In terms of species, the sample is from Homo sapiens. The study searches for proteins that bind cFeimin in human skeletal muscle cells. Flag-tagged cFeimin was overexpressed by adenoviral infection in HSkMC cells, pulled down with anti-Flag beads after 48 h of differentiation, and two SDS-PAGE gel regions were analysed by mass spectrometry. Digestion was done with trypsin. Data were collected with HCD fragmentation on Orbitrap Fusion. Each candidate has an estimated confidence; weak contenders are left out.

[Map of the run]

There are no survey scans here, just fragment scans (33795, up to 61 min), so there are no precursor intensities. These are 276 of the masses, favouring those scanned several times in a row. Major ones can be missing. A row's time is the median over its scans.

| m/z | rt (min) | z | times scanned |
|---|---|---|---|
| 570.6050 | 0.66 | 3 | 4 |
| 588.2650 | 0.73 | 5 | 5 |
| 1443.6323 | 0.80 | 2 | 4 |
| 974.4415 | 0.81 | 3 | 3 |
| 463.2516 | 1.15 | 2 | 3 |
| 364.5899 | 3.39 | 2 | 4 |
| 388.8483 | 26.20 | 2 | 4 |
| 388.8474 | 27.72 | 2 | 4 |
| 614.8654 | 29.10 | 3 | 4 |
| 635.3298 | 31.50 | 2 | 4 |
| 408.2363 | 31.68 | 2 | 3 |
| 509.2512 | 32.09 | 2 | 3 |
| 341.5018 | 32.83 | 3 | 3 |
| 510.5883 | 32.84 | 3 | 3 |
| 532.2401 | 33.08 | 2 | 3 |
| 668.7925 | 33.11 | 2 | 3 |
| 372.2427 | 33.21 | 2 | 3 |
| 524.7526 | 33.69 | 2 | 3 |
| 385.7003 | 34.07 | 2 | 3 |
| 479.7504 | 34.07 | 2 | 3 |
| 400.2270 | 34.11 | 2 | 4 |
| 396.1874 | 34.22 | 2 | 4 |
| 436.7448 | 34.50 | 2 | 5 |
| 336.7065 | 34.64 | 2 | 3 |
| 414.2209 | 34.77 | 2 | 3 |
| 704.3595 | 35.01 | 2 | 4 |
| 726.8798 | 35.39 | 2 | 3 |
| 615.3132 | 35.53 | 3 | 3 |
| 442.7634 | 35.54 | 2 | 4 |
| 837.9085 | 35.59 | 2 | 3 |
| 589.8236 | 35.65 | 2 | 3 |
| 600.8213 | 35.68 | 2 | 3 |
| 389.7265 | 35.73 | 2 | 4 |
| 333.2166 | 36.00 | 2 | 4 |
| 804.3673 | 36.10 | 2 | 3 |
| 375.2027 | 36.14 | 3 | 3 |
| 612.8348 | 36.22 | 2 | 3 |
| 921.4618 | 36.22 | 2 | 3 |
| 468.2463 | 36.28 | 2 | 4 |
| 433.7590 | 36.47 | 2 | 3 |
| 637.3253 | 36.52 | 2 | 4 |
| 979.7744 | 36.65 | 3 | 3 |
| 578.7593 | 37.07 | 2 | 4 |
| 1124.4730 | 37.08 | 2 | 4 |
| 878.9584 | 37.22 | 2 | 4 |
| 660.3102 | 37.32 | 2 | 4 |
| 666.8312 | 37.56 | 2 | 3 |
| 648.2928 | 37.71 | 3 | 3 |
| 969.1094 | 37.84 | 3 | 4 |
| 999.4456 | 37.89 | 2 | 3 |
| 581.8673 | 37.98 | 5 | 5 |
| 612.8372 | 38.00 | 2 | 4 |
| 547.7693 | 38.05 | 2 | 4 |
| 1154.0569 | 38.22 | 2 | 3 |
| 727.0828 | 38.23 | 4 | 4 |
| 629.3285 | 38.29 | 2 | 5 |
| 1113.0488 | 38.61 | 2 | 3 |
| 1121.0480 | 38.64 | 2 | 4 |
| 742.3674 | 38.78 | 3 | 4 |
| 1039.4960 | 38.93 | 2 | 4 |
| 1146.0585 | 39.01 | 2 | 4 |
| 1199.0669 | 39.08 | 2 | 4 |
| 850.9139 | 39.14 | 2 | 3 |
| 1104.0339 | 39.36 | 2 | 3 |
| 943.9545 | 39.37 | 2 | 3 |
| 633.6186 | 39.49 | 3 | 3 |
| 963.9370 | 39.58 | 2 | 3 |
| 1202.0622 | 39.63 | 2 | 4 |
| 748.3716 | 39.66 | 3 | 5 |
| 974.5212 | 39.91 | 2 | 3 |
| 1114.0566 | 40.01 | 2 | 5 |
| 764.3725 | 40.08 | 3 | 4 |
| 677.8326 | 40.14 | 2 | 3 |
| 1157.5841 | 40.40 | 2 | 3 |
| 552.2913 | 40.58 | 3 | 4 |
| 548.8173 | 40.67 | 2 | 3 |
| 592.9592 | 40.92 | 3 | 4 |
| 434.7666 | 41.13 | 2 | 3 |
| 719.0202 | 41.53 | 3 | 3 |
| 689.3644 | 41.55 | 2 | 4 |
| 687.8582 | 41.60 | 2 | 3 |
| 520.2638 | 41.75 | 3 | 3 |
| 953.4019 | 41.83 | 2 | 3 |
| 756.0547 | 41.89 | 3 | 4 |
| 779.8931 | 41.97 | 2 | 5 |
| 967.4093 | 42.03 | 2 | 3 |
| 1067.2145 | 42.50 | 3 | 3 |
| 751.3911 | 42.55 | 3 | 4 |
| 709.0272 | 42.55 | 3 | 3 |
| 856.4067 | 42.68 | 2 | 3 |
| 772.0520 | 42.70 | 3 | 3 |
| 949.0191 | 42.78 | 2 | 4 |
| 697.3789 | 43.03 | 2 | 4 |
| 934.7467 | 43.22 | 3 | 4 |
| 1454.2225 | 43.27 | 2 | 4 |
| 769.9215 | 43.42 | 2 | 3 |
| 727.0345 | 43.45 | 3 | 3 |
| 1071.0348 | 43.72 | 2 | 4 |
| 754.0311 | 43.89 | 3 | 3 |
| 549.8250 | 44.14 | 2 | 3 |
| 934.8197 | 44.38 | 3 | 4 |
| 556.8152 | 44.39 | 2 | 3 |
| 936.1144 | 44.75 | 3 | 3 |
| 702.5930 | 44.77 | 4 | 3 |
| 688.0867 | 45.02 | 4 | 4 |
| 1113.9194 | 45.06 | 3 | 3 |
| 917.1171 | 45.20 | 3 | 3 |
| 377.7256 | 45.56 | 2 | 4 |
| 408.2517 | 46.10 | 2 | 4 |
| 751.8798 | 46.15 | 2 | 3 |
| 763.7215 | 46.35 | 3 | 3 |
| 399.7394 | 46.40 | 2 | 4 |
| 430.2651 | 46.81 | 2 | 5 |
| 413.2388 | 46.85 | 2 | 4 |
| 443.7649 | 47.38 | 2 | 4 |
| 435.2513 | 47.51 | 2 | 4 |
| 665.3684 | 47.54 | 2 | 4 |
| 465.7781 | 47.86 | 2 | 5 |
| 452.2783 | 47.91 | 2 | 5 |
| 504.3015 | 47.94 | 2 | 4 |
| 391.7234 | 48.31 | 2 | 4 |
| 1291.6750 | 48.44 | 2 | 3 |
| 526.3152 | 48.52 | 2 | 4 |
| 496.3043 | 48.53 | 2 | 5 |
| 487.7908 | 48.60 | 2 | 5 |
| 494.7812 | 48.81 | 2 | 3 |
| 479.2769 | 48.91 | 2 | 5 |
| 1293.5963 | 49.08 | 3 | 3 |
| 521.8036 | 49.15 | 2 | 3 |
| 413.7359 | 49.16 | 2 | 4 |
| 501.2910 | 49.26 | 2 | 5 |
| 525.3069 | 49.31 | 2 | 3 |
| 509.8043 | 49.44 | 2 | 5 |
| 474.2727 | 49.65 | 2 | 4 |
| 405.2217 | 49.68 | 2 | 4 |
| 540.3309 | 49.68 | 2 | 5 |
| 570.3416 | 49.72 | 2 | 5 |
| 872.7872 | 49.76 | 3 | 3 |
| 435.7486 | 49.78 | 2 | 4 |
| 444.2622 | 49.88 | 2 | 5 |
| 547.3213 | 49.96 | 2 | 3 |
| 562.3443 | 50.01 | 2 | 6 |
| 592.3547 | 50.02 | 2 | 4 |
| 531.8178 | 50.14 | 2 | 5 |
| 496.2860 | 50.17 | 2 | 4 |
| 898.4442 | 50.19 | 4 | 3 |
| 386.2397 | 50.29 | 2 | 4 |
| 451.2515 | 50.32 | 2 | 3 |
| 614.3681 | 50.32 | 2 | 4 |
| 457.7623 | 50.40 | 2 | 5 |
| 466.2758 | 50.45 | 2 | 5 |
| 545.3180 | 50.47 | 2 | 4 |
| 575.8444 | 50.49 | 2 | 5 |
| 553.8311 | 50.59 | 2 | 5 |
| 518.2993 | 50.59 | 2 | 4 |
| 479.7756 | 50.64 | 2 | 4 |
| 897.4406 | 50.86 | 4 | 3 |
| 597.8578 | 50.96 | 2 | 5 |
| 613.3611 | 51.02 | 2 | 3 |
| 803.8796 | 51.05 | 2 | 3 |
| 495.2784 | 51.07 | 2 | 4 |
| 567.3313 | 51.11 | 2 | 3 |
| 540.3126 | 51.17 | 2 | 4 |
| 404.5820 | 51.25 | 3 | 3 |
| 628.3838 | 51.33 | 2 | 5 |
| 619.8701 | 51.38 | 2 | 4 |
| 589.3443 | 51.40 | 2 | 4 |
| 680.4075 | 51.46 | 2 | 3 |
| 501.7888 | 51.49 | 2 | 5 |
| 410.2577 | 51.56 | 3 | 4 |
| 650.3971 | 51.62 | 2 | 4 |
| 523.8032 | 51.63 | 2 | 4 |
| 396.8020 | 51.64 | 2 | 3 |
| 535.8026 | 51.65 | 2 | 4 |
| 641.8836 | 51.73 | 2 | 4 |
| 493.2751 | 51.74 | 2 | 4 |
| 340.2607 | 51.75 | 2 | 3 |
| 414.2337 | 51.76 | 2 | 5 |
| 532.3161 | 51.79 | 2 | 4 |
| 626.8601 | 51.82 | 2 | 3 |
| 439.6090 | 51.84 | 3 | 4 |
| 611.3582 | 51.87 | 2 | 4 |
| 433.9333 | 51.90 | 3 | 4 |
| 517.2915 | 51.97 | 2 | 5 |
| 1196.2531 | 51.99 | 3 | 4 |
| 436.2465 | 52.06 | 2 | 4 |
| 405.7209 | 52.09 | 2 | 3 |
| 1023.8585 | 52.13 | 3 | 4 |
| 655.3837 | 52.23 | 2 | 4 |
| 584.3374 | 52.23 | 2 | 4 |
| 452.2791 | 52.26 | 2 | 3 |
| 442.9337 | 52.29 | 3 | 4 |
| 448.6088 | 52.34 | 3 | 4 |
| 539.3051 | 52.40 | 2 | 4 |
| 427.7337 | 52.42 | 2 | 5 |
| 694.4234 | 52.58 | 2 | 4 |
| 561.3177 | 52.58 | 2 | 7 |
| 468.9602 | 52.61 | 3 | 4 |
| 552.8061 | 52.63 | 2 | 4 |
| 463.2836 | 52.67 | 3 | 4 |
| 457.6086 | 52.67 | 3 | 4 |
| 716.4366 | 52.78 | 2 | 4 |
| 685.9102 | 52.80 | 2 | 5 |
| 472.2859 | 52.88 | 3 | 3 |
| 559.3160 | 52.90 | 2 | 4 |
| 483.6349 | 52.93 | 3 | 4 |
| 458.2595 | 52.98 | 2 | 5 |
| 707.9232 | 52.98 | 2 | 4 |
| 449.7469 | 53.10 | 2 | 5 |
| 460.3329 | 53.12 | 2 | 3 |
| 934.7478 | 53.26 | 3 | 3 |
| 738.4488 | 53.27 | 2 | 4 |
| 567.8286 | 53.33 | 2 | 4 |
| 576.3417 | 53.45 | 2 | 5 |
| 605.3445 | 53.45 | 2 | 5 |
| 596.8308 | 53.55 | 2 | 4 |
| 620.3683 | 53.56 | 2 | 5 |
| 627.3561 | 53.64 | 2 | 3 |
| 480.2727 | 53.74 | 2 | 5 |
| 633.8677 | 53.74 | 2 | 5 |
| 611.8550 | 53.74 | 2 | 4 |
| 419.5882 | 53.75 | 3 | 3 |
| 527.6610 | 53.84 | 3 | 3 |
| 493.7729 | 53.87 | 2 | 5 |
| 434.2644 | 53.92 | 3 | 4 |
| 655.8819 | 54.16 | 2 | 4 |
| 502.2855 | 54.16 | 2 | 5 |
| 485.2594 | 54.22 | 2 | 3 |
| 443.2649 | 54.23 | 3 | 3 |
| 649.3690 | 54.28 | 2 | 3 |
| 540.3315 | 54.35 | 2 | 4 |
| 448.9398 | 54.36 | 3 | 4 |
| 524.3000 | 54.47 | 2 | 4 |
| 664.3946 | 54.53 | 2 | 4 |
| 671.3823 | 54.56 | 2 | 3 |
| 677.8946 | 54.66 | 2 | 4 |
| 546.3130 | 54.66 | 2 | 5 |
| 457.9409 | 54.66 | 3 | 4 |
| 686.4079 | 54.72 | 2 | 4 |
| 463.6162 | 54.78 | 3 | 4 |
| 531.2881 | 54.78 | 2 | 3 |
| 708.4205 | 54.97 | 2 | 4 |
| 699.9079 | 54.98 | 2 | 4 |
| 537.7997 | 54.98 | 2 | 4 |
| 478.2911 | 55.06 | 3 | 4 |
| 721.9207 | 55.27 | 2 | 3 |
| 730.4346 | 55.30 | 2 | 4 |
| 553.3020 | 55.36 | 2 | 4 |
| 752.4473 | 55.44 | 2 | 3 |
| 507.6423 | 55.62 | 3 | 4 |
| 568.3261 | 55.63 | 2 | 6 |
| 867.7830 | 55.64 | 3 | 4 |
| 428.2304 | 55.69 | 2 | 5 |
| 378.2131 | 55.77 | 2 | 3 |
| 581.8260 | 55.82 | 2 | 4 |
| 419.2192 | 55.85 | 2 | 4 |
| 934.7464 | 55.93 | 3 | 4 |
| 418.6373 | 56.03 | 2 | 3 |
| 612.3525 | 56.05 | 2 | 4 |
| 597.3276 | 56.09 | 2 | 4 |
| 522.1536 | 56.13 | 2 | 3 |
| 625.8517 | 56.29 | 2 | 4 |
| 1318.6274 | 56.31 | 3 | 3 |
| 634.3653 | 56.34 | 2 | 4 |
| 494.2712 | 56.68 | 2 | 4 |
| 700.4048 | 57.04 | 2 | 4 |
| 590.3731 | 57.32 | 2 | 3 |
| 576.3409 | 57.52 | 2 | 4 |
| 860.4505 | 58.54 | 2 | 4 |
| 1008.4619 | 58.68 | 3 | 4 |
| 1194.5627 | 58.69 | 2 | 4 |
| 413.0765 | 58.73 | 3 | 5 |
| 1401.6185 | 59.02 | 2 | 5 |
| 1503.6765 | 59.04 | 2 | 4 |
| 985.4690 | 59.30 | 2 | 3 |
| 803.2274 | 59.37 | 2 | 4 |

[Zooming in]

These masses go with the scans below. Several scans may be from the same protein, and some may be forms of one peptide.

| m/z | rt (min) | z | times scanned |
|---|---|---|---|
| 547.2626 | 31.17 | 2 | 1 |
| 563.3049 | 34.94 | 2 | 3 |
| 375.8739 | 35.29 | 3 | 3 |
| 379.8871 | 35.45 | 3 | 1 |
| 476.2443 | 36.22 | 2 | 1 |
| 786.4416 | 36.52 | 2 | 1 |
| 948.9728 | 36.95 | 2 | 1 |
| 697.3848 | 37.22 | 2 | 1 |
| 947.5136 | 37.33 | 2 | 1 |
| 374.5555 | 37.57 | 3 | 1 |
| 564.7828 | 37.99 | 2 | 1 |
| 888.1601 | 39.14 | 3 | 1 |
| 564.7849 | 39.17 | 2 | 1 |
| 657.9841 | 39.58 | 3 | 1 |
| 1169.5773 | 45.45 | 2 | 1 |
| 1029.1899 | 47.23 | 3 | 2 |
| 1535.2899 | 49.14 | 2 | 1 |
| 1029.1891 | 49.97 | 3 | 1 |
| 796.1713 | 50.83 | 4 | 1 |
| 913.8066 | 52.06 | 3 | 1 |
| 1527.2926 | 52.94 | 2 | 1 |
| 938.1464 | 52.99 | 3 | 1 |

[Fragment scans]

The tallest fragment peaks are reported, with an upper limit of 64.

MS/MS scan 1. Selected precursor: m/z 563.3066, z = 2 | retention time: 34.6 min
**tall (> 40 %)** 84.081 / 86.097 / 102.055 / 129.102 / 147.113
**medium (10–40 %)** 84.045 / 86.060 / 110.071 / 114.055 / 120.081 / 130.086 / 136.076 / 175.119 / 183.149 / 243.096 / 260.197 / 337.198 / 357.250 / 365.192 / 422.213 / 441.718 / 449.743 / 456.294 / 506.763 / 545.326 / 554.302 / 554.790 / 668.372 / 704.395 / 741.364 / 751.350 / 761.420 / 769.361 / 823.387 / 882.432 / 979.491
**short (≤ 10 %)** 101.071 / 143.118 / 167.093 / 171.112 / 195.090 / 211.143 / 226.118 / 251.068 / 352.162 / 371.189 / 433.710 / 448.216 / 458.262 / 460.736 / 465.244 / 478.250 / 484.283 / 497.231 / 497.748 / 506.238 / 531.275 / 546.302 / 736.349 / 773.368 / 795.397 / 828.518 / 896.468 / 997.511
Hits:
1. LGGHGP[+15.9949]SFPLK [0.70]
From: X-ray repair cross-complementing protein 5 (XRCC5, P13010), if the peptide is right
Fragment ions: 147.11 (y1), 260.20 (y2), 357.25 (y3), 704.40 (y6), 761.42 (y7), 449.74 (y8^2), 478.25 (y9^2), 506.76 (y10^2), 171.11 (b2), 365.19 (b4), 422.21 (b5), 769.36 (b8), 433.71 (b9^2), 979.49 (b10), 129.10 (y1-H2O), 130.09 (y1-NH3), 751.35 (b8-H2O), 143.12 (a2), 337.20 (a4), 741.36 (a8), 554.30 (parent-H2O^2), 554.79 (parent-NH3^2), 183.15 (int. PL-CO), 211.14 (int. PL), 84.08 (imm. K-NH3), 86.10 (imm. L/I), 110.07 (imm. H), 120.08 (imm. F)

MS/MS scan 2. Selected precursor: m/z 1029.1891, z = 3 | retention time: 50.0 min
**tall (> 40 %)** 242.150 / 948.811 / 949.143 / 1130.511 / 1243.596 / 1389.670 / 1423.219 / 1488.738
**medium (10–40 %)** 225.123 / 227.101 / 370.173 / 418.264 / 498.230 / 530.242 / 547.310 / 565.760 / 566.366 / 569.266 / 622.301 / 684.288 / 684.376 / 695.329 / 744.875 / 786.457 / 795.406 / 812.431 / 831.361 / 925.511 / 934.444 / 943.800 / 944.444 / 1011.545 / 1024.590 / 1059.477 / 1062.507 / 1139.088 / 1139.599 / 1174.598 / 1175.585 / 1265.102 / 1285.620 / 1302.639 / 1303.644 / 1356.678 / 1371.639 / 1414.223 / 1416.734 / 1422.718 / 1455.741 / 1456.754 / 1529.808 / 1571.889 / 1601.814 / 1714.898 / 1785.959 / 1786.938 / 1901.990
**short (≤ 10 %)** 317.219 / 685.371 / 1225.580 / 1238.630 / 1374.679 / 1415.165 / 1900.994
Hits:
1. IQPGSQQADFLDALIVSM[+31.9898]DVIQHETIGK [0.90]
From: X-ray repair cross-complementing protein 5 (XRCC5, P13010)
Fragment ions: 317.22 (y3), 418.26 (y4), 547.31 (y5), 684.38 (y6), 812.43 (y7), 925.51 (y8), 1024.59 (y9), 1139.60 (y10), 1302.64 (y11), 1389.67 (y12), 695.33 (y12^2), 1488.74 (y13), 744.88 (y13^2), 1601.81 (y14), 1714.90 (y15), 1785.96 (y16), 1900.99 (y17), 1422.72 (y26^2), 948.81 (y26^3), 242.15 (b2), 1371.64 (b13), 795.41 (y7-NH3), 1285.62 (y11-NH3), 1414.22 (y26-NH3^2), 225.12 (b2-NH3), 370.17 (int. QPGS), 498.23 (int. PGSQQ), 569.27 (int. PGSQQA), 949.14 (y26^3 iso1), 1423.22 (y26^2 iso1), 1901.99 (y17 iso1)

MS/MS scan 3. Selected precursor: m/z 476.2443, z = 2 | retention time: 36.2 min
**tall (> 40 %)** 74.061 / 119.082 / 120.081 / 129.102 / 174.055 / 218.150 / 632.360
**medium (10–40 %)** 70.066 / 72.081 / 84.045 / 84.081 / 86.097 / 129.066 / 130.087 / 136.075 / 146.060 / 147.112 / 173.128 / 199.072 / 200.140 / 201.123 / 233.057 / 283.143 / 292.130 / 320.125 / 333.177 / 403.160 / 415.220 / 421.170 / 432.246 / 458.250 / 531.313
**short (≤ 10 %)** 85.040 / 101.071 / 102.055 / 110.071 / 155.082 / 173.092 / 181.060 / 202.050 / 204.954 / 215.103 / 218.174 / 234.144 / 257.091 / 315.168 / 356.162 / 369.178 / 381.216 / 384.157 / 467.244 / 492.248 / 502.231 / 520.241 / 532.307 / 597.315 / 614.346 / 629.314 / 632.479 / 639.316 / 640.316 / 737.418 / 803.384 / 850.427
Hits:
1. TW[+31.9898]TVVDAK [0.90]
From: X-ray repair cross-complementing protein 5 (XRCC5, P13010)
Fragment ions: 147.11 (y1), 218.15 (y2), 333.18 (y3), 432.25 (y4), 531.31 (y5), 632.36 (y6), 850.43 (y7), 320.13 (b2), 421.17 (b3), 520.24 (b4), 129.10 (y1-H2O), 130.09 (y1-NH3), 200.14 (y2-H2O), 201.12 (y2-NH3), 315.17 (y3-H2O), 415.22 (y4-NH3), 614.35 (y6-H2O), 403.16 (b3-H2O), 502.23 (b4-H2O), 74.06 (a1), 292.13 (a2), 492.25 (a4), 215.10 (int. VD), 72.08 (imm. V), 84.08 (imm. K-NH3)

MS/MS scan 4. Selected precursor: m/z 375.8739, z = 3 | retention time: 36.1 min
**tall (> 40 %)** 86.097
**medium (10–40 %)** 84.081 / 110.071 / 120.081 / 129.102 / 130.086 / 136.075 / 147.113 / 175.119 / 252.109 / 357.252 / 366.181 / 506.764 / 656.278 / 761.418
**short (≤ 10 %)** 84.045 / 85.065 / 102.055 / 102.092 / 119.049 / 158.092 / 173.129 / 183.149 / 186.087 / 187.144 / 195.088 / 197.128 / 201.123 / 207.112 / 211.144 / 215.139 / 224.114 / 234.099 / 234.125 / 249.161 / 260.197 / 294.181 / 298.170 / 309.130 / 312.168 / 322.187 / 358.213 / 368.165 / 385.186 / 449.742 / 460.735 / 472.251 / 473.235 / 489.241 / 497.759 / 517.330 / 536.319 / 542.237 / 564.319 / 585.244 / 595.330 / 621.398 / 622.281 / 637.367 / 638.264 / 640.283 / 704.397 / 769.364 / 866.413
Hits:
1. LGGHGP[+15.9949]SFPLK [0.70]
From: X-ray repair cross-complementing protein 5 (XRCC5, P13010), if the peptide is right
Fragment ions: 147.11 (y1), 260.20 (y2), 357.25 (y3), 704.40 (y6), 761.42 (y7), 449.74 (y8^2), 506.76 (y10^2), 769.36 (b8), 385.19 (b8^2), 866.41 (b9), 129.10 (y1-H2O), 130.09 (y1-NH3), 497.76 (y10-H2O^2), 183.15 (int. PL-CO), 195.09 (int. GH), 211.14 (int. PL), 252.11 (int. GGH), 309.13 (int. GGHG), 358.21 (int. FPL), 84.08 (imm. K-NH3), 86.10 (imm. L/I), 110.07 (imm. H), 120.08 (imm. F)

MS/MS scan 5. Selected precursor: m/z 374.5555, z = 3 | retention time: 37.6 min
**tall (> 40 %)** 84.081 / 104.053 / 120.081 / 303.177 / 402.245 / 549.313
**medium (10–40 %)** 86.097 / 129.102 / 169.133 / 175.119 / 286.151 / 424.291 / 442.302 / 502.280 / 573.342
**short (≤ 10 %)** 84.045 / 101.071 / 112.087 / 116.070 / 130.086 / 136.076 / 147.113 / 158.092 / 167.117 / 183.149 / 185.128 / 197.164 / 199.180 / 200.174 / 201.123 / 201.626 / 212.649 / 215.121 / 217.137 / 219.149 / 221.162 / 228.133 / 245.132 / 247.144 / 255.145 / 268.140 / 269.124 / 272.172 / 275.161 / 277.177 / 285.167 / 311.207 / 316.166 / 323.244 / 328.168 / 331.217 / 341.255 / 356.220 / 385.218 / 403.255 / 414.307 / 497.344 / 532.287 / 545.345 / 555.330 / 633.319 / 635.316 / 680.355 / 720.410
Hits:
1. KVITMFVQR [0.99]
From: X-ray repair cross-complementing protein 5 (XRCC5, P13010)
Fragment ions: 175.12 (y1), 303.18 (y2), 402.25 (y3), 201.63 (y3^2), 549.31 (y4), 275.16 (y4^2), 680.36 (y5), 341.26 (b3), 442.30 (b4), 573.34 (b5), 720.41 (b6), 158.09 (y1-NH3), 285.17 (y2-H2O), 286.15 (y2-NH3), 385.22 (y3-NH3), 532.29 (y4-NH3), 323.24 (b3-H2O), 424.29 (b4-H2O), 212.65 (b4-H2O^2), 555.33 (b5-H2O), 200.17 (a2), 414.31 (a4), 545.35 (a5), 219.15 (int. FV-CO), 228.13 (int. VQ), 247.14 (int. FV), 84.05 (imm. Q-NH3), 84.08 (imm. K-NH3), 86.10 (imm. L/I), 101.07 (imm. Q), 104.05 (imm. M), 112.09 (imm. R-NH3), 120.08 (imm. F)

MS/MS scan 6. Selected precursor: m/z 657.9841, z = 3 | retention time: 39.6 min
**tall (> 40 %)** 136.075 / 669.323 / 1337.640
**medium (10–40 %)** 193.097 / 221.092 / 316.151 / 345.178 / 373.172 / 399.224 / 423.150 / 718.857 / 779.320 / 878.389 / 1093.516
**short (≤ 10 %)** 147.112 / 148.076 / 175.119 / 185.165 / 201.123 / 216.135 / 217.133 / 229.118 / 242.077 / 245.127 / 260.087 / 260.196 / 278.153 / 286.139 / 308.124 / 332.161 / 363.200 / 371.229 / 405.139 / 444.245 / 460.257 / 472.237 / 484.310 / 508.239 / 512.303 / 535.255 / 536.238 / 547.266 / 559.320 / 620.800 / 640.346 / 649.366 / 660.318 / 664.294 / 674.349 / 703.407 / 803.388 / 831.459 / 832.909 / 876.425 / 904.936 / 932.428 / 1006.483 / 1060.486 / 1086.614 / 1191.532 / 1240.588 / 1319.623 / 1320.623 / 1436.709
Hits:
1. YGSDIVPFSKVDEEQMK [0.99]
From: X-ray repair cross-complementing protein 5 (XRCC5, P13010)
Fragment ions: 147.11 (y1), 278.15 (y2), 535.26 (y4), 664.29 (y5), 779.32 (y6), 878.39 (y7), 1006.48 (y8), 1093.52 (y9), 547.27 (y9^2), 1240.59 (y10), 620.80 (y10^2), 1337.64 (y11), 669.32 (y11^2), 1436.71 (y12), 718.86 (y12^2), 832.91 (y14^2), 876.43 (y15^2), 904.94 (y16^2), 221.09 (b2), 308.12 (b3), 423.15 (b4), 536.24 (b5), 1319.62 (y11-H2O), 1320.62 (y11-NH3), 660.32 (y11-H2O^2), 405.14 (b4-H2O), 193.10 (a2), 508.24 (a5), 201.12 (int. DI-CO), 216.14 (int. SK), 217.13 (int. PF-CO), 229.12 (int. DI), 242.08 (int. GSD-H2O), 245.13 (int. PF), 260.09 (int. GSD), 316.15 (int. SDI), 332.16 (int. PFS), 363.20 (int. FSK), 373.17 (int. GSDI), 460.26 (int. PFSK), 472.24 (int. KVDE), 559.32 (int. PFSKV), 674.35 (int. PFSKVD), 136.08 (imm. Y)

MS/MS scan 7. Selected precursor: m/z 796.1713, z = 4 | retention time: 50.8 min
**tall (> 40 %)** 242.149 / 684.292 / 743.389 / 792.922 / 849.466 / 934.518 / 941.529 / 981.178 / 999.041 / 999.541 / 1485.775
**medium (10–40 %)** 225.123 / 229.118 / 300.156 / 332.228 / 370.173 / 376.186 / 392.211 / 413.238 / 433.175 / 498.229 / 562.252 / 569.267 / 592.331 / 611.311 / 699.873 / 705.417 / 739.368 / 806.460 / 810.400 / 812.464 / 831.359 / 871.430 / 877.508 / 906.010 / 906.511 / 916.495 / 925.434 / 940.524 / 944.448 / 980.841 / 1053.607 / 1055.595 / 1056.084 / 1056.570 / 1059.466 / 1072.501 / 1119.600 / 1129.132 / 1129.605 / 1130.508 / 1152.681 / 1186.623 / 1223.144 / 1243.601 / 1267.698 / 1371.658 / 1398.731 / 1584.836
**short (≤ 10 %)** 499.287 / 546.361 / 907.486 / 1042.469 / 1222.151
Compared with scan 2, this peptide measures about 96.11 Da heavier. Recurring here: that scan's b2 and b13. Shifted by that mass, divided by the ion's charge: scan 2's y11 to 1398.73 (y12 here), y12 to 1485.78 (y13 here), y12^2 to 743.39 (y13^2 here), y13 to 1584.84 (y14 here), y13^2 to 792.92 (y14^2 here).
Hits:
1. IQPGSQQADFLDALIVSMDVIQHETIGKK [0.99]
From: X-ray repair cross-complementing protein 5 (XRCC5, P13010)
Fragment ions: 332.23 (y3), 546.36 (y5), 812.46 (y7), 940.52 (y8), 1053.61 (y9), 1152.68 (y10), 1267.70 (y11), 1398.73 (y12), 699.87 (y12^2), 1485.78 (y13), 743.39 (y13^2), 1584.84 (y14), 792.92 (y14^2), 849.47 (y15^2), 906.01 (y16^2), 941.53 (y17^2), 999.04 (y18^2), 1055.60 (y19^2), 1129.13 (y20^2), 1186.62 (y21^2), 1222.15 (y22^2), 980.84 (y27^3), 242.15 (b2), 611.31 (b6), 739.37 (b7), 810.40 (b8), 925.43 (b9), 1072.50 (b10), 1371.66 (b13), 225.12 (b2-NH3), 229.12 (int. LD), 300.16 (int. LDA), 370.17 (int. QPGS), 376.19 (int. DFL), 413.24 (int. LDAL), 433.18 (int. VSMD), 498.23 (int. PGSQQ), 569.27 (int. PGSQQA), 906.51 (y16^2 iso1), 981.18 (y27^3 iso1), 999.54 (y18^2 iso1)

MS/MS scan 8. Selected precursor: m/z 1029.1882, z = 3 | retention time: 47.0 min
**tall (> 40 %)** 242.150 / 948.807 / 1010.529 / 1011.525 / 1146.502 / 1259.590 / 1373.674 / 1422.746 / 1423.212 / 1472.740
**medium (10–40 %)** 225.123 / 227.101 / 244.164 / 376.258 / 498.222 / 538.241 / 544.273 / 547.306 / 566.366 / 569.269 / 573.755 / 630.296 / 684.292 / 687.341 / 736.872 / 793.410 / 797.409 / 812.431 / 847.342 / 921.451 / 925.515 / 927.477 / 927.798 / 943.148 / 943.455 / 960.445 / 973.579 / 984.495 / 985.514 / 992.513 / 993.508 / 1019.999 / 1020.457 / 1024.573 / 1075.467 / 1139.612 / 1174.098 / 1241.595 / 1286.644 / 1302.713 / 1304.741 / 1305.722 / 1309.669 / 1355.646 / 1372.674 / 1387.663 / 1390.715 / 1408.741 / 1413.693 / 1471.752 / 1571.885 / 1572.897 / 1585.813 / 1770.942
Hits:
1. IQPGSQQADFLDALIVSM[+31.9898]DVIQHETIGK [0.35]
From: X-ray repair cross-complementing protein 5 (XRCC5, P13010), if the peptide is right
Fragment ions: 547.31 (y5), 812.43 (y7), 925.52 (y8), 1024.57 (y9), 1139.61 (y10), 1174.10 (y21^2), 948.81 (y26^3), 242.15 (b2), 1413.69 (y26-H2O^2), 225.12 (b2-NH3)

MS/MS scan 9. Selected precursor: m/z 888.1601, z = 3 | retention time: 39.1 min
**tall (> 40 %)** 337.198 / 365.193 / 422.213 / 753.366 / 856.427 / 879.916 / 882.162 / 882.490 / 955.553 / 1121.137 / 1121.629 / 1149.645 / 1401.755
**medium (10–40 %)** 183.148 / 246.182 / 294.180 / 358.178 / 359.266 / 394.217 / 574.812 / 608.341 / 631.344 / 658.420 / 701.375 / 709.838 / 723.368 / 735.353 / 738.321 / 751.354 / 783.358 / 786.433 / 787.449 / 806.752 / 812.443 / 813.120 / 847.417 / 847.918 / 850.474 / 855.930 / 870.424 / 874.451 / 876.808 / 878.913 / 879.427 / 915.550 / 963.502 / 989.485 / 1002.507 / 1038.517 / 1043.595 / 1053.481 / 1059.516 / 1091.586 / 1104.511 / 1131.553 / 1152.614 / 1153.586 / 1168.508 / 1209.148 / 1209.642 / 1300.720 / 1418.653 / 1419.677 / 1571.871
Hits:
1. LGGHGPSFPLKGITEQQKEGLEIVK [0.99]
From: X-ray repair cross-complementing protein 5 (XRCC5, P13010)
Fragment ions: 246.18 (y2), 359.27 (y3), 658.42 (y6), 787.45 (y7), 915.55 (y8), 1043.60 (y9), 1300.72 (y11), 1401.76 (y12), 701.38 (y12^2), 1571.87 (y14), 786.43 (y14^2), 850.47 (y15^2), 955.55 (y17^2), 1121.14 (y20^2), 1149.65 (y21^2), 812.44 (y22^3), 365.19 (b4), 422.21 (b5), 753.37 (b8), 963.50 (b10), 1091.59 (b11), 574.81 (b12^2), 631.34 (b13^2), 874.45 (b17^2), 1152.61 (b22^2), 1209.15 (b23^2), 1209.64 (y22-NH3^2), 735.35 (b8-H2O), 337.20 (a4), 394.22 (a5), 882.16 (parent-H2O^3), 882.49 (parent-NH3^3)

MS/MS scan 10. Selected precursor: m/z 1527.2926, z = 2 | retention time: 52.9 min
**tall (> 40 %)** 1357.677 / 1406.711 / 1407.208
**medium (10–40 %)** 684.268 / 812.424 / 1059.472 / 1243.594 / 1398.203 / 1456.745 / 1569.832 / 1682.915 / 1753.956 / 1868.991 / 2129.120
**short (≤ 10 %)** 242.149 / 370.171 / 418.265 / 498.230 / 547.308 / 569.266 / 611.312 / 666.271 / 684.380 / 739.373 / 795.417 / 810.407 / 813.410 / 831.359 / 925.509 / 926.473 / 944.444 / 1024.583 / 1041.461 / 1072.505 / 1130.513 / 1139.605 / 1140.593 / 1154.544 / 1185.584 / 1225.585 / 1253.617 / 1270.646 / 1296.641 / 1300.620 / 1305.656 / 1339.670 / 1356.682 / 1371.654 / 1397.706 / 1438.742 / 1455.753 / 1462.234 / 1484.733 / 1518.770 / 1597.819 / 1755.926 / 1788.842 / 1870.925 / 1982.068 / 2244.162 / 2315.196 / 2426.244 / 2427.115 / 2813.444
Against scan 2, the neutral mass is about 31.97 Da lighter. The peaks in common include that scan's b2, b13, y4, y5, y7, y8, y9 and y10. Moved by the same mass: scan 2's y11 to 1270.65, y12 to 1357.68, y13 to 1456.75, y14 to 1569.83, y15 to 1682.92.
Hits:
1. IQPGSQQADFLDALIVSMDVIQHETIGK [0.99]
From: X-ray repair cross-complementing protein 5 (XRCC5, P13010)
Fragment ions: 418.27 (y4), 547.31 (y5), 812.42 (y7), 925.51 (y8), 1024.58 (y9), 1139.61 (y10), 1270.65 (y11), 1357.68 (y12), 1456.75 (y13), 1569.83 (y14), 1682.92 (y15), 1753.96 (y16), 1868.99 (y17), 1982.07 (y18), 2129.12 (y19), 2244.16 (y20), 2315.20 (y21), 1406.71 (y26^2), 242.15 (b2), 611.31 (b6), 739.37 (b7), 810.41 (b8), 1072.51 (b10), 1185.58 (b11), 1300.62 (b12), 1371.65 (b13), 1484.73 (b14), 1597.82 (b15), 1253.62 (y11-NH3), 1339.67 (y12-H2O), 1438.74 (y13-H2O), 926.47 (y17-NH3^2), 2426.24 (y22-NH3), 1397.71 (y26-H2O^2), 1398.20 (y26-NH3^2), 1462.23 (y27-NH3^2), 1518.77 (parent-NH3^2), 370.17 (int. QPGS), 498.23 (int. PGSQQ), 569.27 (int. PGSQQA), 1407.21 (y26^2 iso1)

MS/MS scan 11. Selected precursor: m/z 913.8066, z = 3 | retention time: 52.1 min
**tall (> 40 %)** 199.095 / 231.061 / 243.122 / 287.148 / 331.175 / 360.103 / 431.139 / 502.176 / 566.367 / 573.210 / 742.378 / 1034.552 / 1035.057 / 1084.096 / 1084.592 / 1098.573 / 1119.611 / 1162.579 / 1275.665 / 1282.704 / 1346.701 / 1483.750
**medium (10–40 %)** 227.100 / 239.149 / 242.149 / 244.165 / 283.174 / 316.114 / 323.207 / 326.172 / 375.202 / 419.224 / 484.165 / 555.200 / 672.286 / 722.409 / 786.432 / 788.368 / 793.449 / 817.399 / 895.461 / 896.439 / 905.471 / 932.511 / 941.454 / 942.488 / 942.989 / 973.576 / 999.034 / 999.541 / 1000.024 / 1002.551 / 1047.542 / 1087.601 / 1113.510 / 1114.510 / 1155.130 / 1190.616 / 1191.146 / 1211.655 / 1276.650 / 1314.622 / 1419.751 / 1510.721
Hits:
1. DDEAAAVALSSLIHALDDLDM[+15.9949]VAIVR [0.99]
From: X-ray repair cross-complementing protein 5 (XRCC5, P13010)
Fragment ions: 932.51 (y8), 1047.54 (y9), 1162.58 (y10), 1275.67 (y11), 1346.70 (y12), 1483.75 (y13), 742.38 (y13^2), 942.49 (y17^2), 999.03 (y18^2), 1034.55 (y19^2), 1084.10 (y20^2), 1119.61 (y21^2), 1155.13 (y22^2), 231.06 (b2), 360.10 (b3), 431.14 (b4), 502.18 (b5), 573.21 (b6), 672.29 (b7), 1098.57 (y10-CH4SO), 1211.66 (y11-CH4SO), 1419.75 (y13-CH4SO), 1002.55 (y19-CH4SO^2), 1087.60 (y21-CH4SO^2), 484.17 (b5-H2O), 555.20 (b6-H2O), 242.15 (int. AAV), 316.11 (int. DEA), 942.99 (y17^2 iso1), 999.54 (y18^2 iso1), 1035.06 (y19^2 iso1), 1084.59 (y20^2 iso1)

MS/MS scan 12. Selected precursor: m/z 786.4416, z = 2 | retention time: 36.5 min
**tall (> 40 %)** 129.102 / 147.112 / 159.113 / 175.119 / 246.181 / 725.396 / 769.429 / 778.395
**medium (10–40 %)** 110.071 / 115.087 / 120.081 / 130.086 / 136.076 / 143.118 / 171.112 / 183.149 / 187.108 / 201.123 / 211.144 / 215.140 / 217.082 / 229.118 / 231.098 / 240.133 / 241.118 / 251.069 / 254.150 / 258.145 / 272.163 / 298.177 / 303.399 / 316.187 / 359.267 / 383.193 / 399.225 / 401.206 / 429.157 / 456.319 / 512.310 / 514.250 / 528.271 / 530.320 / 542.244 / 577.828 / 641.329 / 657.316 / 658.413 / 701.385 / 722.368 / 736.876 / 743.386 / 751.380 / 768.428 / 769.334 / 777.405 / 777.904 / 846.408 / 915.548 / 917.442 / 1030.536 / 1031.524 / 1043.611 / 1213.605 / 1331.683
Relative to scan 9, this peptide measures about 1090.59 Da lighter. Shared peaks include that scan's y2, y3, y6, y8, y9 and y12^2.
Hits:
1. GITEQQKEGLEIVK [0.99]
From: X-ray repair cross-complementing protein 5 (XRCC5, P13010)
Fragment ions: 147.11 (y1), 246.18 (y2), 359.27 (y3), 658.41 (y6), 915.55 (y8), 1043.61 (y9), 701.39 (y12^2), 171.11 (b2), 272.16 (b3), 401.21 (b4), 657.32 (b6), 1213.61 (b11), 129.10 (y1-H2O), 130.09 (y1-NH3), 577.83 (y10-NH3^2), 254.15 (b3-H2O), 383.19 (b4-H2O), 143.12 (a2)

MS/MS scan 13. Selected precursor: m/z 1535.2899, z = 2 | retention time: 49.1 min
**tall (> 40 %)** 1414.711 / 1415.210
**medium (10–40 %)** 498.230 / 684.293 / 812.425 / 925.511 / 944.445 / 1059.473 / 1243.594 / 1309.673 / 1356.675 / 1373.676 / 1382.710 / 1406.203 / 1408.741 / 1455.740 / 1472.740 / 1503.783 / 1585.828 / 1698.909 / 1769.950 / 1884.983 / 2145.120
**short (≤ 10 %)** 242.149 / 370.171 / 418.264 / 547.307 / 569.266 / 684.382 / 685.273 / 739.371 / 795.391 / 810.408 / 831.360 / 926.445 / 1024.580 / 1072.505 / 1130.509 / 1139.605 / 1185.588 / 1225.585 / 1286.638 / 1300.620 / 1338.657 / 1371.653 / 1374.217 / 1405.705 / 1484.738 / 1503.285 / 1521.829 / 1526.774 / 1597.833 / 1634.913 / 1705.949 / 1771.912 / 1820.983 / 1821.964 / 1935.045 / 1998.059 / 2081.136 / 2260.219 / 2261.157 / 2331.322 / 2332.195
Relative to scan 10, this peptide measures about 15.99 Da heavier. Recurring here: scan 10's b14, b15, y4, y5, y7, y8, y9 and y10. Shifted by that mass: scan 10's y11 to 1286.64, y12 to 1373.68, y13 to 1472.74, y14 to 1585.83, y15 to 1698.91.
Hits:
1. IQPGSQQADFLDALIVSM[+15.9949]DVIQHETIGK [0.99]
From: X-ray repair cross-complementing protein 5 (XRCC5, P13010)
Fragment ions: 418.26 (y4), 547.31 (y5), 812.43 (y7), 925.51 (y8), 1024.58 (y9), 1139.61 (y10), 1286.64 (y11), 1373.68 (y12), 1472.74 (y13), 1585.83 (y14), 1698.91 (y15), 1769.95 (y16), 1884.98 (y17), 1998.06 (y18), 2145.12 (y19), 1414.71 (y26^2), 242.15 (b2), 739.37 (b7), 810.41 (b8), 1072.51 (b10), 1185.59 (b11), 1300.62 (b12), 1371.65 (b13), 1484.74 (b14), 1597.83 (b15), 795.39 (y7-NH3), 1309.67 (y12-CH4SO), 1408.74 (y13-CH4SO), 1521.83 (y14-CH4SO), 1634.91 (y15-CH4SO), 1705.95 (y16-CH4SO), 1820.98 (y17-CH4SO), 2081.14 (y19-CH4SO), 1382.71 (y26-CH4SO^2), 1405.71 (y26-H2O^2), 1406.20 (y26-NH3^2), 1503.29 (parent-CH4SO^2), 1526.77 (parent-NH3^2), 370.17 (int. QPGS), 498.23 (int. PGSQQ), 569.27 (int. PGSQQA), 1415.21 (y26^2 iso1), 1503.78 (parent-CH4SO^2 iso1)

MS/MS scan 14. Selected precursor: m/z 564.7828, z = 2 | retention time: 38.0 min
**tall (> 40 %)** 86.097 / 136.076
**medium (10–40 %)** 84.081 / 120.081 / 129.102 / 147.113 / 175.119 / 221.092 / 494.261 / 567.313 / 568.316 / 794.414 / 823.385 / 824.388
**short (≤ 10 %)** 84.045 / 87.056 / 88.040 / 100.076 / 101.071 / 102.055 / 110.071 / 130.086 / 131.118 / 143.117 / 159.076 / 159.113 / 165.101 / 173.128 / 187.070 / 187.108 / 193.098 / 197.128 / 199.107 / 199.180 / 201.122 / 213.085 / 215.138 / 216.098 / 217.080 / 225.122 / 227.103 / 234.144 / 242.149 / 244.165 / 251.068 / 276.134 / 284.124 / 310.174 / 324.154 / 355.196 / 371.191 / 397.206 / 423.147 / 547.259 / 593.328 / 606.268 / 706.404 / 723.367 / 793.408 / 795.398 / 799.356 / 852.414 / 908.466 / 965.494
Compared with scan 6, this peptide measures about 843.38 Da lighter. Recurring here: scan 6's b2, b4 and y1. Moved by the same mass: scan 6's y11 to 494.26 (y4 here), y12 to 593.33 (y5 here).
Hits:
1. YGSDIVP[+15.9949]FSK [0.55]
From: X-ray repair cross-complementing protein 5 (XRCC5, P13010), if the peptide is right
Fragment ions: 147.11 (y1), 234.14 (y2), 494.26 (y4), 593.33 (y5), 706.40 (y6), 908.47 (y8), 965.49 (y9), 221.09 (b2), 423.15 (b4), 129.10 (y1-H2O), 130.09 (y1-NH3), 193.10 (a2), 84.08 (imm. K-NH3), 86.10 (imm. L/I), 88.04 (imm. D), 120.08 (imm. F), 136.08 (imm. Y)

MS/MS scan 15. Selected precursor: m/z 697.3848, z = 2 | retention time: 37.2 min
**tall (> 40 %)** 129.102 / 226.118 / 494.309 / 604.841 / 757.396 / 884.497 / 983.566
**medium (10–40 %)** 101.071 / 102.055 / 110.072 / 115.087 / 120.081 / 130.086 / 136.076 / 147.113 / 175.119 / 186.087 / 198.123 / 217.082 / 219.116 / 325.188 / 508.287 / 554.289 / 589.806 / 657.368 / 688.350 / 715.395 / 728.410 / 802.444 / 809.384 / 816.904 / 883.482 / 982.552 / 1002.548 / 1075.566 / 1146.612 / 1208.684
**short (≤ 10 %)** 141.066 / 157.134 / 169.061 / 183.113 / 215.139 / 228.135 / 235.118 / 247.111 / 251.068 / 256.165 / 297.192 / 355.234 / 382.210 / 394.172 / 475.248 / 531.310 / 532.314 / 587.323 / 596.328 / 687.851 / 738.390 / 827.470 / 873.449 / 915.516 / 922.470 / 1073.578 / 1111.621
Hits: not identified

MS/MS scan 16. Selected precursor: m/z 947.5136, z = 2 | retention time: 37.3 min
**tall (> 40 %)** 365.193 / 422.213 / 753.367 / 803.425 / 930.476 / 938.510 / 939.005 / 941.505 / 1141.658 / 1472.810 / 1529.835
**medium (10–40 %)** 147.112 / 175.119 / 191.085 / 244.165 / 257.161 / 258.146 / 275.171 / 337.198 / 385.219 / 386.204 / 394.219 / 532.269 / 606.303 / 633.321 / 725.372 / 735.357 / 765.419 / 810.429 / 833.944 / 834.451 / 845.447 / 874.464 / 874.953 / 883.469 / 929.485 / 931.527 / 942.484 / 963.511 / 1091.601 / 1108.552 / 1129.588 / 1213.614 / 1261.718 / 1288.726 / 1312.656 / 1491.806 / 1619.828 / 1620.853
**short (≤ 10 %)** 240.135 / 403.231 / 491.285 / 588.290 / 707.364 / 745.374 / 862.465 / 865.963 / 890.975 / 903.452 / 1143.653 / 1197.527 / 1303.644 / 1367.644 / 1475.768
Relative to scan 9, this peptide measures about 768.45 Da lighter. The peaks in common include that scan's b4, b5, b8, b10, b11 and b17^2. Shifted by that mass, divided by the ion's charge: scan 9's y11 to 532.27 (y4 here), y12 to 633.32 (y5 here), y14 to 803.43 (y7 here), y21^2 to 765.42 (y14^2 here).
Hits:
1. LGGHGPSFPLKGITEQQK [0.99]
From: X-ray repair cross-complementing protein 5 (XRCC5, P13010)
Fragment ions: 147.11 (y1), 275.17 (y2), 403.23 (y3), 532.27 (y4), 633.32 (y5), 803.43 (y7), 931.53 (y8), 1141.66 (y10), 1288.73 (y11), 1472.81 (y13), 1529.84 (y14), 765.42 (y14^2), 833.94 (y15^2), 862.47 (y16^2), 890.98 (y17^2), 365.19 (b4), 422.21 (b5), 606.30 (b7), 753.37 (b8), 963.51 (b10), 1091.60 (b11), 1261.72 (b13), 1491.81 (b15), 1619.83 (b16), 810.43 (b16^2), 874.46 (b17^2), 257.16 (y2-H2O), 258.15 (y2-NH3), 385.22 (y3-H2O), 386.20 (y3-NH3), 588.29 (b7-H2O), 735.36 (b8-H2O), 337.20 (a4), 394.22 (a5), 725.37 (a8), 938.51 (parent-H2O^2), 939.01 (parent-NH3^2), 834.45 (y15^2 iso1)

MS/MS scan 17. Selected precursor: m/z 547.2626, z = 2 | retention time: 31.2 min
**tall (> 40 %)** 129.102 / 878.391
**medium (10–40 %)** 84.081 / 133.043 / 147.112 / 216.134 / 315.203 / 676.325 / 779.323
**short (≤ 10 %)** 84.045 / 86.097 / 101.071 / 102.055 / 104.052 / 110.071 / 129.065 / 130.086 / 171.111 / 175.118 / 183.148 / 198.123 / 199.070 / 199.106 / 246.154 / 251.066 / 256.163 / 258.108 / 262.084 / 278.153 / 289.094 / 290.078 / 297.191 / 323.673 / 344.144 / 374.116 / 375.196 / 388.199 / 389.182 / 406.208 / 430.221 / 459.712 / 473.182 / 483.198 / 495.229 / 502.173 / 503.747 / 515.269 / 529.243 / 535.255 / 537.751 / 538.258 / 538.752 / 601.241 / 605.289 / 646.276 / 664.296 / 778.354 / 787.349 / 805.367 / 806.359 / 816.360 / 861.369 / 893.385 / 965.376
Compared with scan 6, the neutral mass is about 878.42 Da lighter. The peaks in common include that scan's y1, y2, y4, y5, y6 and y7.
Hits:
1. SKVDEEQMK [0.99]
From: X-ray repair cross-complementing protein 5 (XRCC5, P13010)
Fragment ions: 147.11 (y1), 278.15 (y2), 406.21 (y3), 535.26 (y4), 664.30 (y5), 779.32 (y6), 878.39 (y7), 503.75 (y8^2), 216.13 (b2), 315.20 (b3), 129.10 (y1-H2O), 130.09 (y1-NH3), 388.20 (y3-H2O), 389.18 (y3-NH3), 861.37 (y7-NH3), 495.23 (y8-NH3^2), 198.12 (b2-H2O), 199.11 (b2-NH3), 297.19 (b3-H2O), 538.26 (parent-H2O^2), 538.75 (parent-NH3^2), 258.11 (int. EQ), 344.14 (int. VDE), 374.12 (int. DEE), 84.05 (imm. E-H2O), 84.08 (imm. K-NH3), 101.07 (imm. Q), 102.06 (imm. E), 104.05 (imm. M)

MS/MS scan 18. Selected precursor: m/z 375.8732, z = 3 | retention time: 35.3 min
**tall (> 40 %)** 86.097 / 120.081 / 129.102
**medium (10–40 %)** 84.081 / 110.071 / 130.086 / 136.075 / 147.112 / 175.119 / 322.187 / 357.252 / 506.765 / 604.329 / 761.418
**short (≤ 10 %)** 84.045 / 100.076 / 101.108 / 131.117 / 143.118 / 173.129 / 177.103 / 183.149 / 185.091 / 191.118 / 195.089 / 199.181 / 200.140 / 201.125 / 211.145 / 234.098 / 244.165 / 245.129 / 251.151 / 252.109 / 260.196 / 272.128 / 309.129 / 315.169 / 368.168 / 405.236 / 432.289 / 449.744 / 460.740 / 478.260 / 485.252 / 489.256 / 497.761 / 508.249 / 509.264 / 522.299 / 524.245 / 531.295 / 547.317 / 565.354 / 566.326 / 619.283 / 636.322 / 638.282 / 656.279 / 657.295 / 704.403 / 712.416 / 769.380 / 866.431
Against scan 16, the neutral mass is about 768.41 Da lighter. Recurring here: that scan's y1. Shifted by that mass, divided by the ion's charge: that scan's y13 to 704.40 (y6 here), y14 to 761.42 (y7 here), y15^2 to 449.74 (y8^2 here), y16^2 to 478.26 (y9^2 here), y17^2 to 506.77 (y10^2 here).
Hits:
1. LGGHGP[+15.9949]SFPLK [0.70]
From: X-ray repair cross-complementing protein 5 (XRCC5, P13010), if the peptide is right
Fragment ions: 147.11 (y1), 260.20 (y2), 357.25 (y3), 704.40 (y6), 761.42 (y7), 449.74 (y8^2), 478.26 (y9^2), 506.77 (y10^2), 866.43 (b9), 129.10 (y1-H2O), 130.09 (y1-NH3), 497.76 (y10-H2O^2), 143.12 (a2), 200.14 (a3), 183.15 (int. PL-CO), 195.09 (int. GH), 211.15 (int. PL), 245.13 (int. FP), 252.11 (int. GGH), 309.13 (int. GGHG), 84.08 (imm. K-NH3), 86.10 (imm. L/I), 101.11 (imm. K), 110.07 (imm. H), 120.08 (imm. F)

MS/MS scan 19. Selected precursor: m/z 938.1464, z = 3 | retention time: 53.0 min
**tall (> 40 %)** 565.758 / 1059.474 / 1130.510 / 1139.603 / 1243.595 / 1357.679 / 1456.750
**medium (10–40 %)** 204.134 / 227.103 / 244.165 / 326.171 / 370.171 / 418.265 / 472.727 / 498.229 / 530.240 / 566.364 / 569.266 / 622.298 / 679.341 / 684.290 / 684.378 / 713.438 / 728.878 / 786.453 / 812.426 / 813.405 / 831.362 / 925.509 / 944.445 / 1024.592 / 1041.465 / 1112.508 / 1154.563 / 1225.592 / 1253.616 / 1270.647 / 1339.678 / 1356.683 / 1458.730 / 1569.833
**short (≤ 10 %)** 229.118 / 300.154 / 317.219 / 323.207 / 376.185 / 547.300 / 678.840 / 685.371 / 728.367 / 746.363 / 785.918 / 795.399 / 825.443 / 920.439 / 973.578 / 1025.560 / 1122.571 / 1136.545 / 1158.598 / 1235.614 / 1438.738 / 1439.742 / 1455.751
Against scan 10, the neutral mass is about 241.15 Da lighter. The peaks in common include that scan's y4, y7, y8, y10, y11, y12, y13 and y14. Shifted by that mass: that scan's b7 to 498.23 (b5 here), b8 to 569.27 (b6 here), b10 to 831.36 (b8 here), b11 to 944.45 (b9 here), b12 to 1059.47 (b10 here).
Hits:
1. PGSQQADFLDALIVSMDVIQHETIGK [0.99]
From: X-ray repair cross-complementing protein 5 (XRCC5, P13010)
Fragment ions: 204.13 (y2), 317.22 (y3), 418.27 (y4), 812.43 (y7), 925.51 (y8), 1139.60 (y10), 1270.65 (y11), 1357.68 (y12), 679.34 (y12^2), 1456.75 (y13), 728.88 (y13^2), 1569.83 (y14), 1122.57 (y20^2), 370.17 (b4), 498.23 (b5), 569.27 (b6), 684.29 (b7), 831.36 (b8), 944.45 (b9), 1059.47 (b10), 1130.51 (b11), 1243.60 (b12), 1356.68 (b13), 1455.75 (b14), 795.40 (y7-NH3), 1253.62 (y11-NH3), 1041.47 (b10-H2O), 1112.51 (b11-H2O), 1225.59 (b12-H2O), 229.12 (int. LD), 300.15 (int. LDA), 376.19 (int. DFL)

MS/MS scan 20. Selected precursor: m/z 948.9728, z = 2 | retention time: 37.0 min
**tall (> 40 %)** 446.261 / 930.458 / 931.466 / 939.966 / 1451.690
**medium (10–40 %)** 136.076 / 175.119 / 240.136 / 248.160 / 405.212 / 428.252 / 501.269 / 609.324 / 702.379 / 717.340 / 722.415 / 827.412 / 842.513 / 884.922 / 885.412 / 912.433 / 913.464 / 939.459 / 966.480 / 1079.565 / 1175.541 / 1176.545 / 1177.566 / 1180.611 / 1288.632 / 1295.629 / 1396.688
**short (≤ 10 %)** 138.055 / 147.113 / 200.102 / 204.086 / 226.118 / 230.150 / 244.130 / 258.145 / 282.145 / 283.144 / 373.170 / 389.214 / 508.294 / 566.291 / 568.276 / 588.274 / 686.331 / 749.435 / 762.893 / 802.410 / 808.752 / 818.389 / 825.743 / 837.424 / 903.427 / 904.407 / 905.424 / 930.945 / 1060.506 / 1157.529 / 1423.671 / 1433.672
Hits: not identified

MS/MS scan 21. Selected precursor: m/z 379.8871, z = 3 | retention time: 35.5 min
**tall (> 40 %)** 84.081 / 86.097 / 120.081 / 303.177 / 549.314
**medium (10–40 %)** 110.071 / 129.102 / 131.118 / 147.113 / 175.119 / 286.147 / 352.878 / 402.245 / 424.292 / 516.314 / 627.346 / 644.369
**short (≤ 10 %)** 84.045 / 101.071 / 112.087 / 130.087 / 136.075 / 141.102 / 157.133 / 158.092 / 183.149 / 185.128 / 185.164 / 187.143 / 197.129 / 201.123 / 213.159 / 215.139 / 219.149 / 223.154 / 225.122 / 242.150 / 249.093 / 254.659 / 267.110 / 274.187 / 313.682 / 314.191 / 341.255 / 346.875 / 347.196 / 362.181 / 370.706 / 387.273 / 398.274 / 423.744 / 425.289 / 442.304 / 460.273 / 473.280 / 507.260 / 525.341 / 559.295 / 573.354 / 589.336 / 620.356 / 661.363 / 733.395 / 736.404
Compared with scan 5, this peptide measures about 15.99 Da heavier. Shared peaks include scan 5's b3, b4, y1, y2, y3 and y4. Moved by the same mass: scan 5's b5 to 589.34, b6 to 736.40.
Hits:
1. KVITM[+15.9949]FVQR [0.99]
From: X-ray repair cross-complementing protein 5 (XRCC5, P13010)
Fragment ions: 175.12 (y1), 303.18 (y2), 402.25 (y3), 549.31 (y4), 341.26 (b3), 442.30 (b4), 589.34 (b5), 736.40 (b6), 158.09 (y1-NH3), 286.15 (y2-NH3), 733.40 (y6-CH4SO), 424.29 (b4-H2O), 525.34 (b5-CH4SO), 185.16 (int. VI-CO), 187.14 (int. IT-CO), 197.13 (int. IT-H2O), 213.16 (int. VI), 215.14 (int. IT), 84.05 (imm. Q-NH3), 84.08 (imm. K-NH3), 86.10 (imm. L/I), 101.07 (imm. Q), 112.09 (imm. R-NH3), 120.08 (imm. F)

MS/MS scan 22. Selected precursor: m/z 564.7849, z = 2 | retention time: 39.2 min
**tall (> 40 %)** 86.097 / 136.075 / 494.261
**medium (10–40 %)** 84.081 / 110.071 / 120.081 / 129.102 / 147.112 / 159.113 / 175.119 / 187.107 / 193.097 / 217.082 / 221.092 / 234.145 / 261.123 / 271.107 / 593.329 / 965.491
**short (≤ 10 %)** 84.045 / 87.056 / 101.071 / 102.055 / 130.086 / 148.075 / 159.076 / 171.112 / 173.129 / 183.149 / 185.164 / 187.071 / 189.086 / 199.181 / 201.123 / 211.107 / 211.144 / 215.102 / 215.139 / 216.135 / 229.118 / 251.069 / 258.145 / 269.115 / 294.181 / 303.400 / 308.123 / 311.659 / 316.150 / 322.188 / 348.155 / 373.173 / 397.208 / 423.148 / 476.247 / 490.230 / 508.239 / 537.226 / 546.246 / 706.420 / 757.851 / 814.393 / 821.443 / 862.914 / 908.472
Compared with scan 6, the neutral mass is about 843.38 Da lighter. Shared peaks include scan 6's b2, b3, b4 and y1. Moved by the same mass: that scan's y11 to 494.26 (y4 here), y12 to 593.33 (y5 here).
Hits:
1. YGSDIVP[+15.9949]FSK [0.55]
From: X-ray repair cross-complementing protein 5 (XRCC5, P13010), if the peptide is right
Fragment ions: 147.11 (y1), 234.15 (y2), 494.26 (y4), 593.33 (y5), 706.42 (y6), 821.44 (y7), 908.47 (y8), 965.49 (y9), 221.09 (b2), 308.12 (b3), 423.15 (b4), 129.10 (y1-H2O), 130.09 (y1-NH3), 216.14 (y2-H2O), 476.25 (y4-H2O), 193.10 (a2), 201.12 (int. DI-CO), 229.12 (int. DI), 261.12 (int. P[+15.9949]F), 316.15 (int. SDI), 348.16 (int. P[+15.9949]FS), 373.17 (int. GSDI), 84.08 (imm. K-NH3), 86.10 (imm. L/I), 120.08 (imm. F), 136.08 (imm. Y)

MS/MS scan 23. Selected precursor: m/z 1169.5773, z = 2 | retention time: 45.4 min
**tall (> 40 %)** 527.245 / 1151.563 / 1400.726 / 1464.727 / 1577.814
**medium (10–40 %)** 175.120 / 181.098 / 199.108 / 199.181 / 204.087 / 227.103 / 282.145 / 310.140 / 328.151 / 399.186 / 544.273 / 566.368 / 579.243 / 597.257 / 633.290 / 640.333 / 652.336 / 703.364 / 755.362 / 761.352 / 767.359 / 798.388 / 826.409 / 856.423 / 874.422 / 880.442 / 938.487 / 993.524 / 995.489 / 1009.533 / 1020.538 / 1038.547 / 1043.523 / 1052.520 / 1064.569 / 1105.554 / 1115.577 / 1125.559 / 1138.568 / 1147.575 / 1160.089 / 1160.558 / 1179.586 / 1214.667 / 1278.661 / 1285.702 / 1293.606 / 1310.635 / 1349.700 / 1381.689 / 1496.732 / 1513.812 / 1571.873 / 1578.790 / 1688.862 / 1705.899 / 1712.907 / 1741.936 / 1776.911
Hits:
1. YAPTEAQLN[+0.9840]AVDALIDSM[+15.9949]SLAK [0.99]
From: X-ray repair cross-complementing protein 5 (XRCC5, P13010)
Fragment ions: 652.34 (y6), 767.36 (y7), 880.44 (y8), 993.52 (y9), 1064.57 (y10), 1179.59 (y11), 1278.66 (y12), 1349.70 (y13), 1464.73 (y14), 1577.81 (y15), 1776.91 (y17), 1052.52 (y20^2), 633.29 (b6), 761.35 (b7), 874.42 (b8), 703.36 (y7-CH4SO), 1214.67 (y12-CH4SO), 1285.70 (y13-CH4SO), 1400.73 (y14-CH4SO), 1513.81 (y15-CH4SO), 1688.86 (y16-NH3), 1712.91 (y17-CH4SO), 995.49 (y19-NH3^2), 1043.52 (y20-H2O^2), 856.42 (b8-H2O), 1160.56 (parent-H2O^2), 181.10 (int. PT-H2O), 199.11 (int. PT), 310.14 (int. PTE-H2O), 328.15 (int. PTE), 399.19 (int. APTE), 527.25 (int. PTEAQ), 640.33 (int. PTEAQL)

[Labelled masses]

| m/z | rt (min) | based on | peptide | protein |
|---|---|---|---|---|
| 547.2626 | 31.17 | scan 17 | SKVDEEQMK | XRCC5 |
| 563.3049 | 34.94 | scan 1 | LGGHGP[+15.9949]SFPLK (uncertain) | XRCC5, if the peptide is right |
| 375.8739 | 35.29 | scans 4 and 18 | LGGHGP[+15.9949]SFPLK (uncertain) | XRCC5, if the peptide is right |
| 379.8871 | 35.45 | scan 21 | KVITM[+15.9949]FVQR | XRCC5 |
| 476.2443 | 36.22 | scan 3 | TW[+31.9898]TVVDAK | XRCC5 |
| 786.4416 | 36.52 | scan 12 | GITEQQKEGLEIVK | XRCC5 |
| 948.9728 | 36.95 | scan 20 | no label | - |
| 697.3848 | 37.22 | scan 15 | no label | - |
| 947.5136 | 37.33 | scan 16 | LGGHGPSFPLKGITEQQK | XRCC5 |
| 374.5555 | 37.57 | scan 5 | KVITMFVQR | XRCC5 |
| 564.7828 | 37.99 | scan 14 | YGSDIVP[+15.9949]FSK (uncertain) | XRCC5, if the peptide is right |
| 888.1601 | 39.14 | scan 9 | LGGHGPSFPLKGITEQQKEGLEIVK | XRCC5 |
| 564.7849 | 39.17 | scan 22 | YGSDIVP[+15.9949]FSK (uncertain) | XRCC5, if the peptide is right |
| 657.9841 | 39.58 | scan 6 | YGSDIVPFSKVDEEQMK | XRCC5 |
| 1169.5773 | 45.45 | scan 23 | YAPTEAQLN[+0.9840]AVDALIDSM[+15.9949]SLAK | XRCC5 |
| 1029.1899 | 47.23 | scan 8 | IQPGSQQADFLDALIVSM[+31.9898]DVIQHETIGK (only a guess) | XRCC5, if the peptide is right |
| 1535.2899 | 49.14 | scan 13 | IQPGSQQADFLDALIVSM[+15.9949]DVIQHETIGK | XRCC5 |
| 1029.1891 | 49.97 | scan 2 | IQPGSQQADFLDALIVSM[+31.9898]DVIQHETIGK | XRCC5 |
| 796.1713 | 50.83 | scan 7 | IQPGSQQADFLDALIVSMDVIQHETIGKK | XRCC5 |
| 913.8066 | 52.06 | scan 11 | DDEAAAVALSSLIHALDDLDM[+15.9949]VAIVR | XRCC5 |
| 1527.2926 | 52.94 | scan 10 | IQPGSQQADFLDALIVSMDVIQHETIGK | XRCC5 |
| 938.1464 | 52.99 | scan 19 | PGSQQADFLDALIVSMDVIQHETIGK | XRCC5 |

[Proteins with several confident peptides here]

- Scans 2, 3, 5, 6, 7, 9, 10, 11, 12, 13, 16, 17, 19, 21 and 23: 12 peptides of X-ray repair cross-complementing protein 5 (XRCC5, P13010). These scans cover residues 36-44, 98-126, 185-209, 275-282, 316-332, 369-394 and 444-465 of its 732 residues. Scans 1, 4, 8, 14, 18 and 22 may belong here too.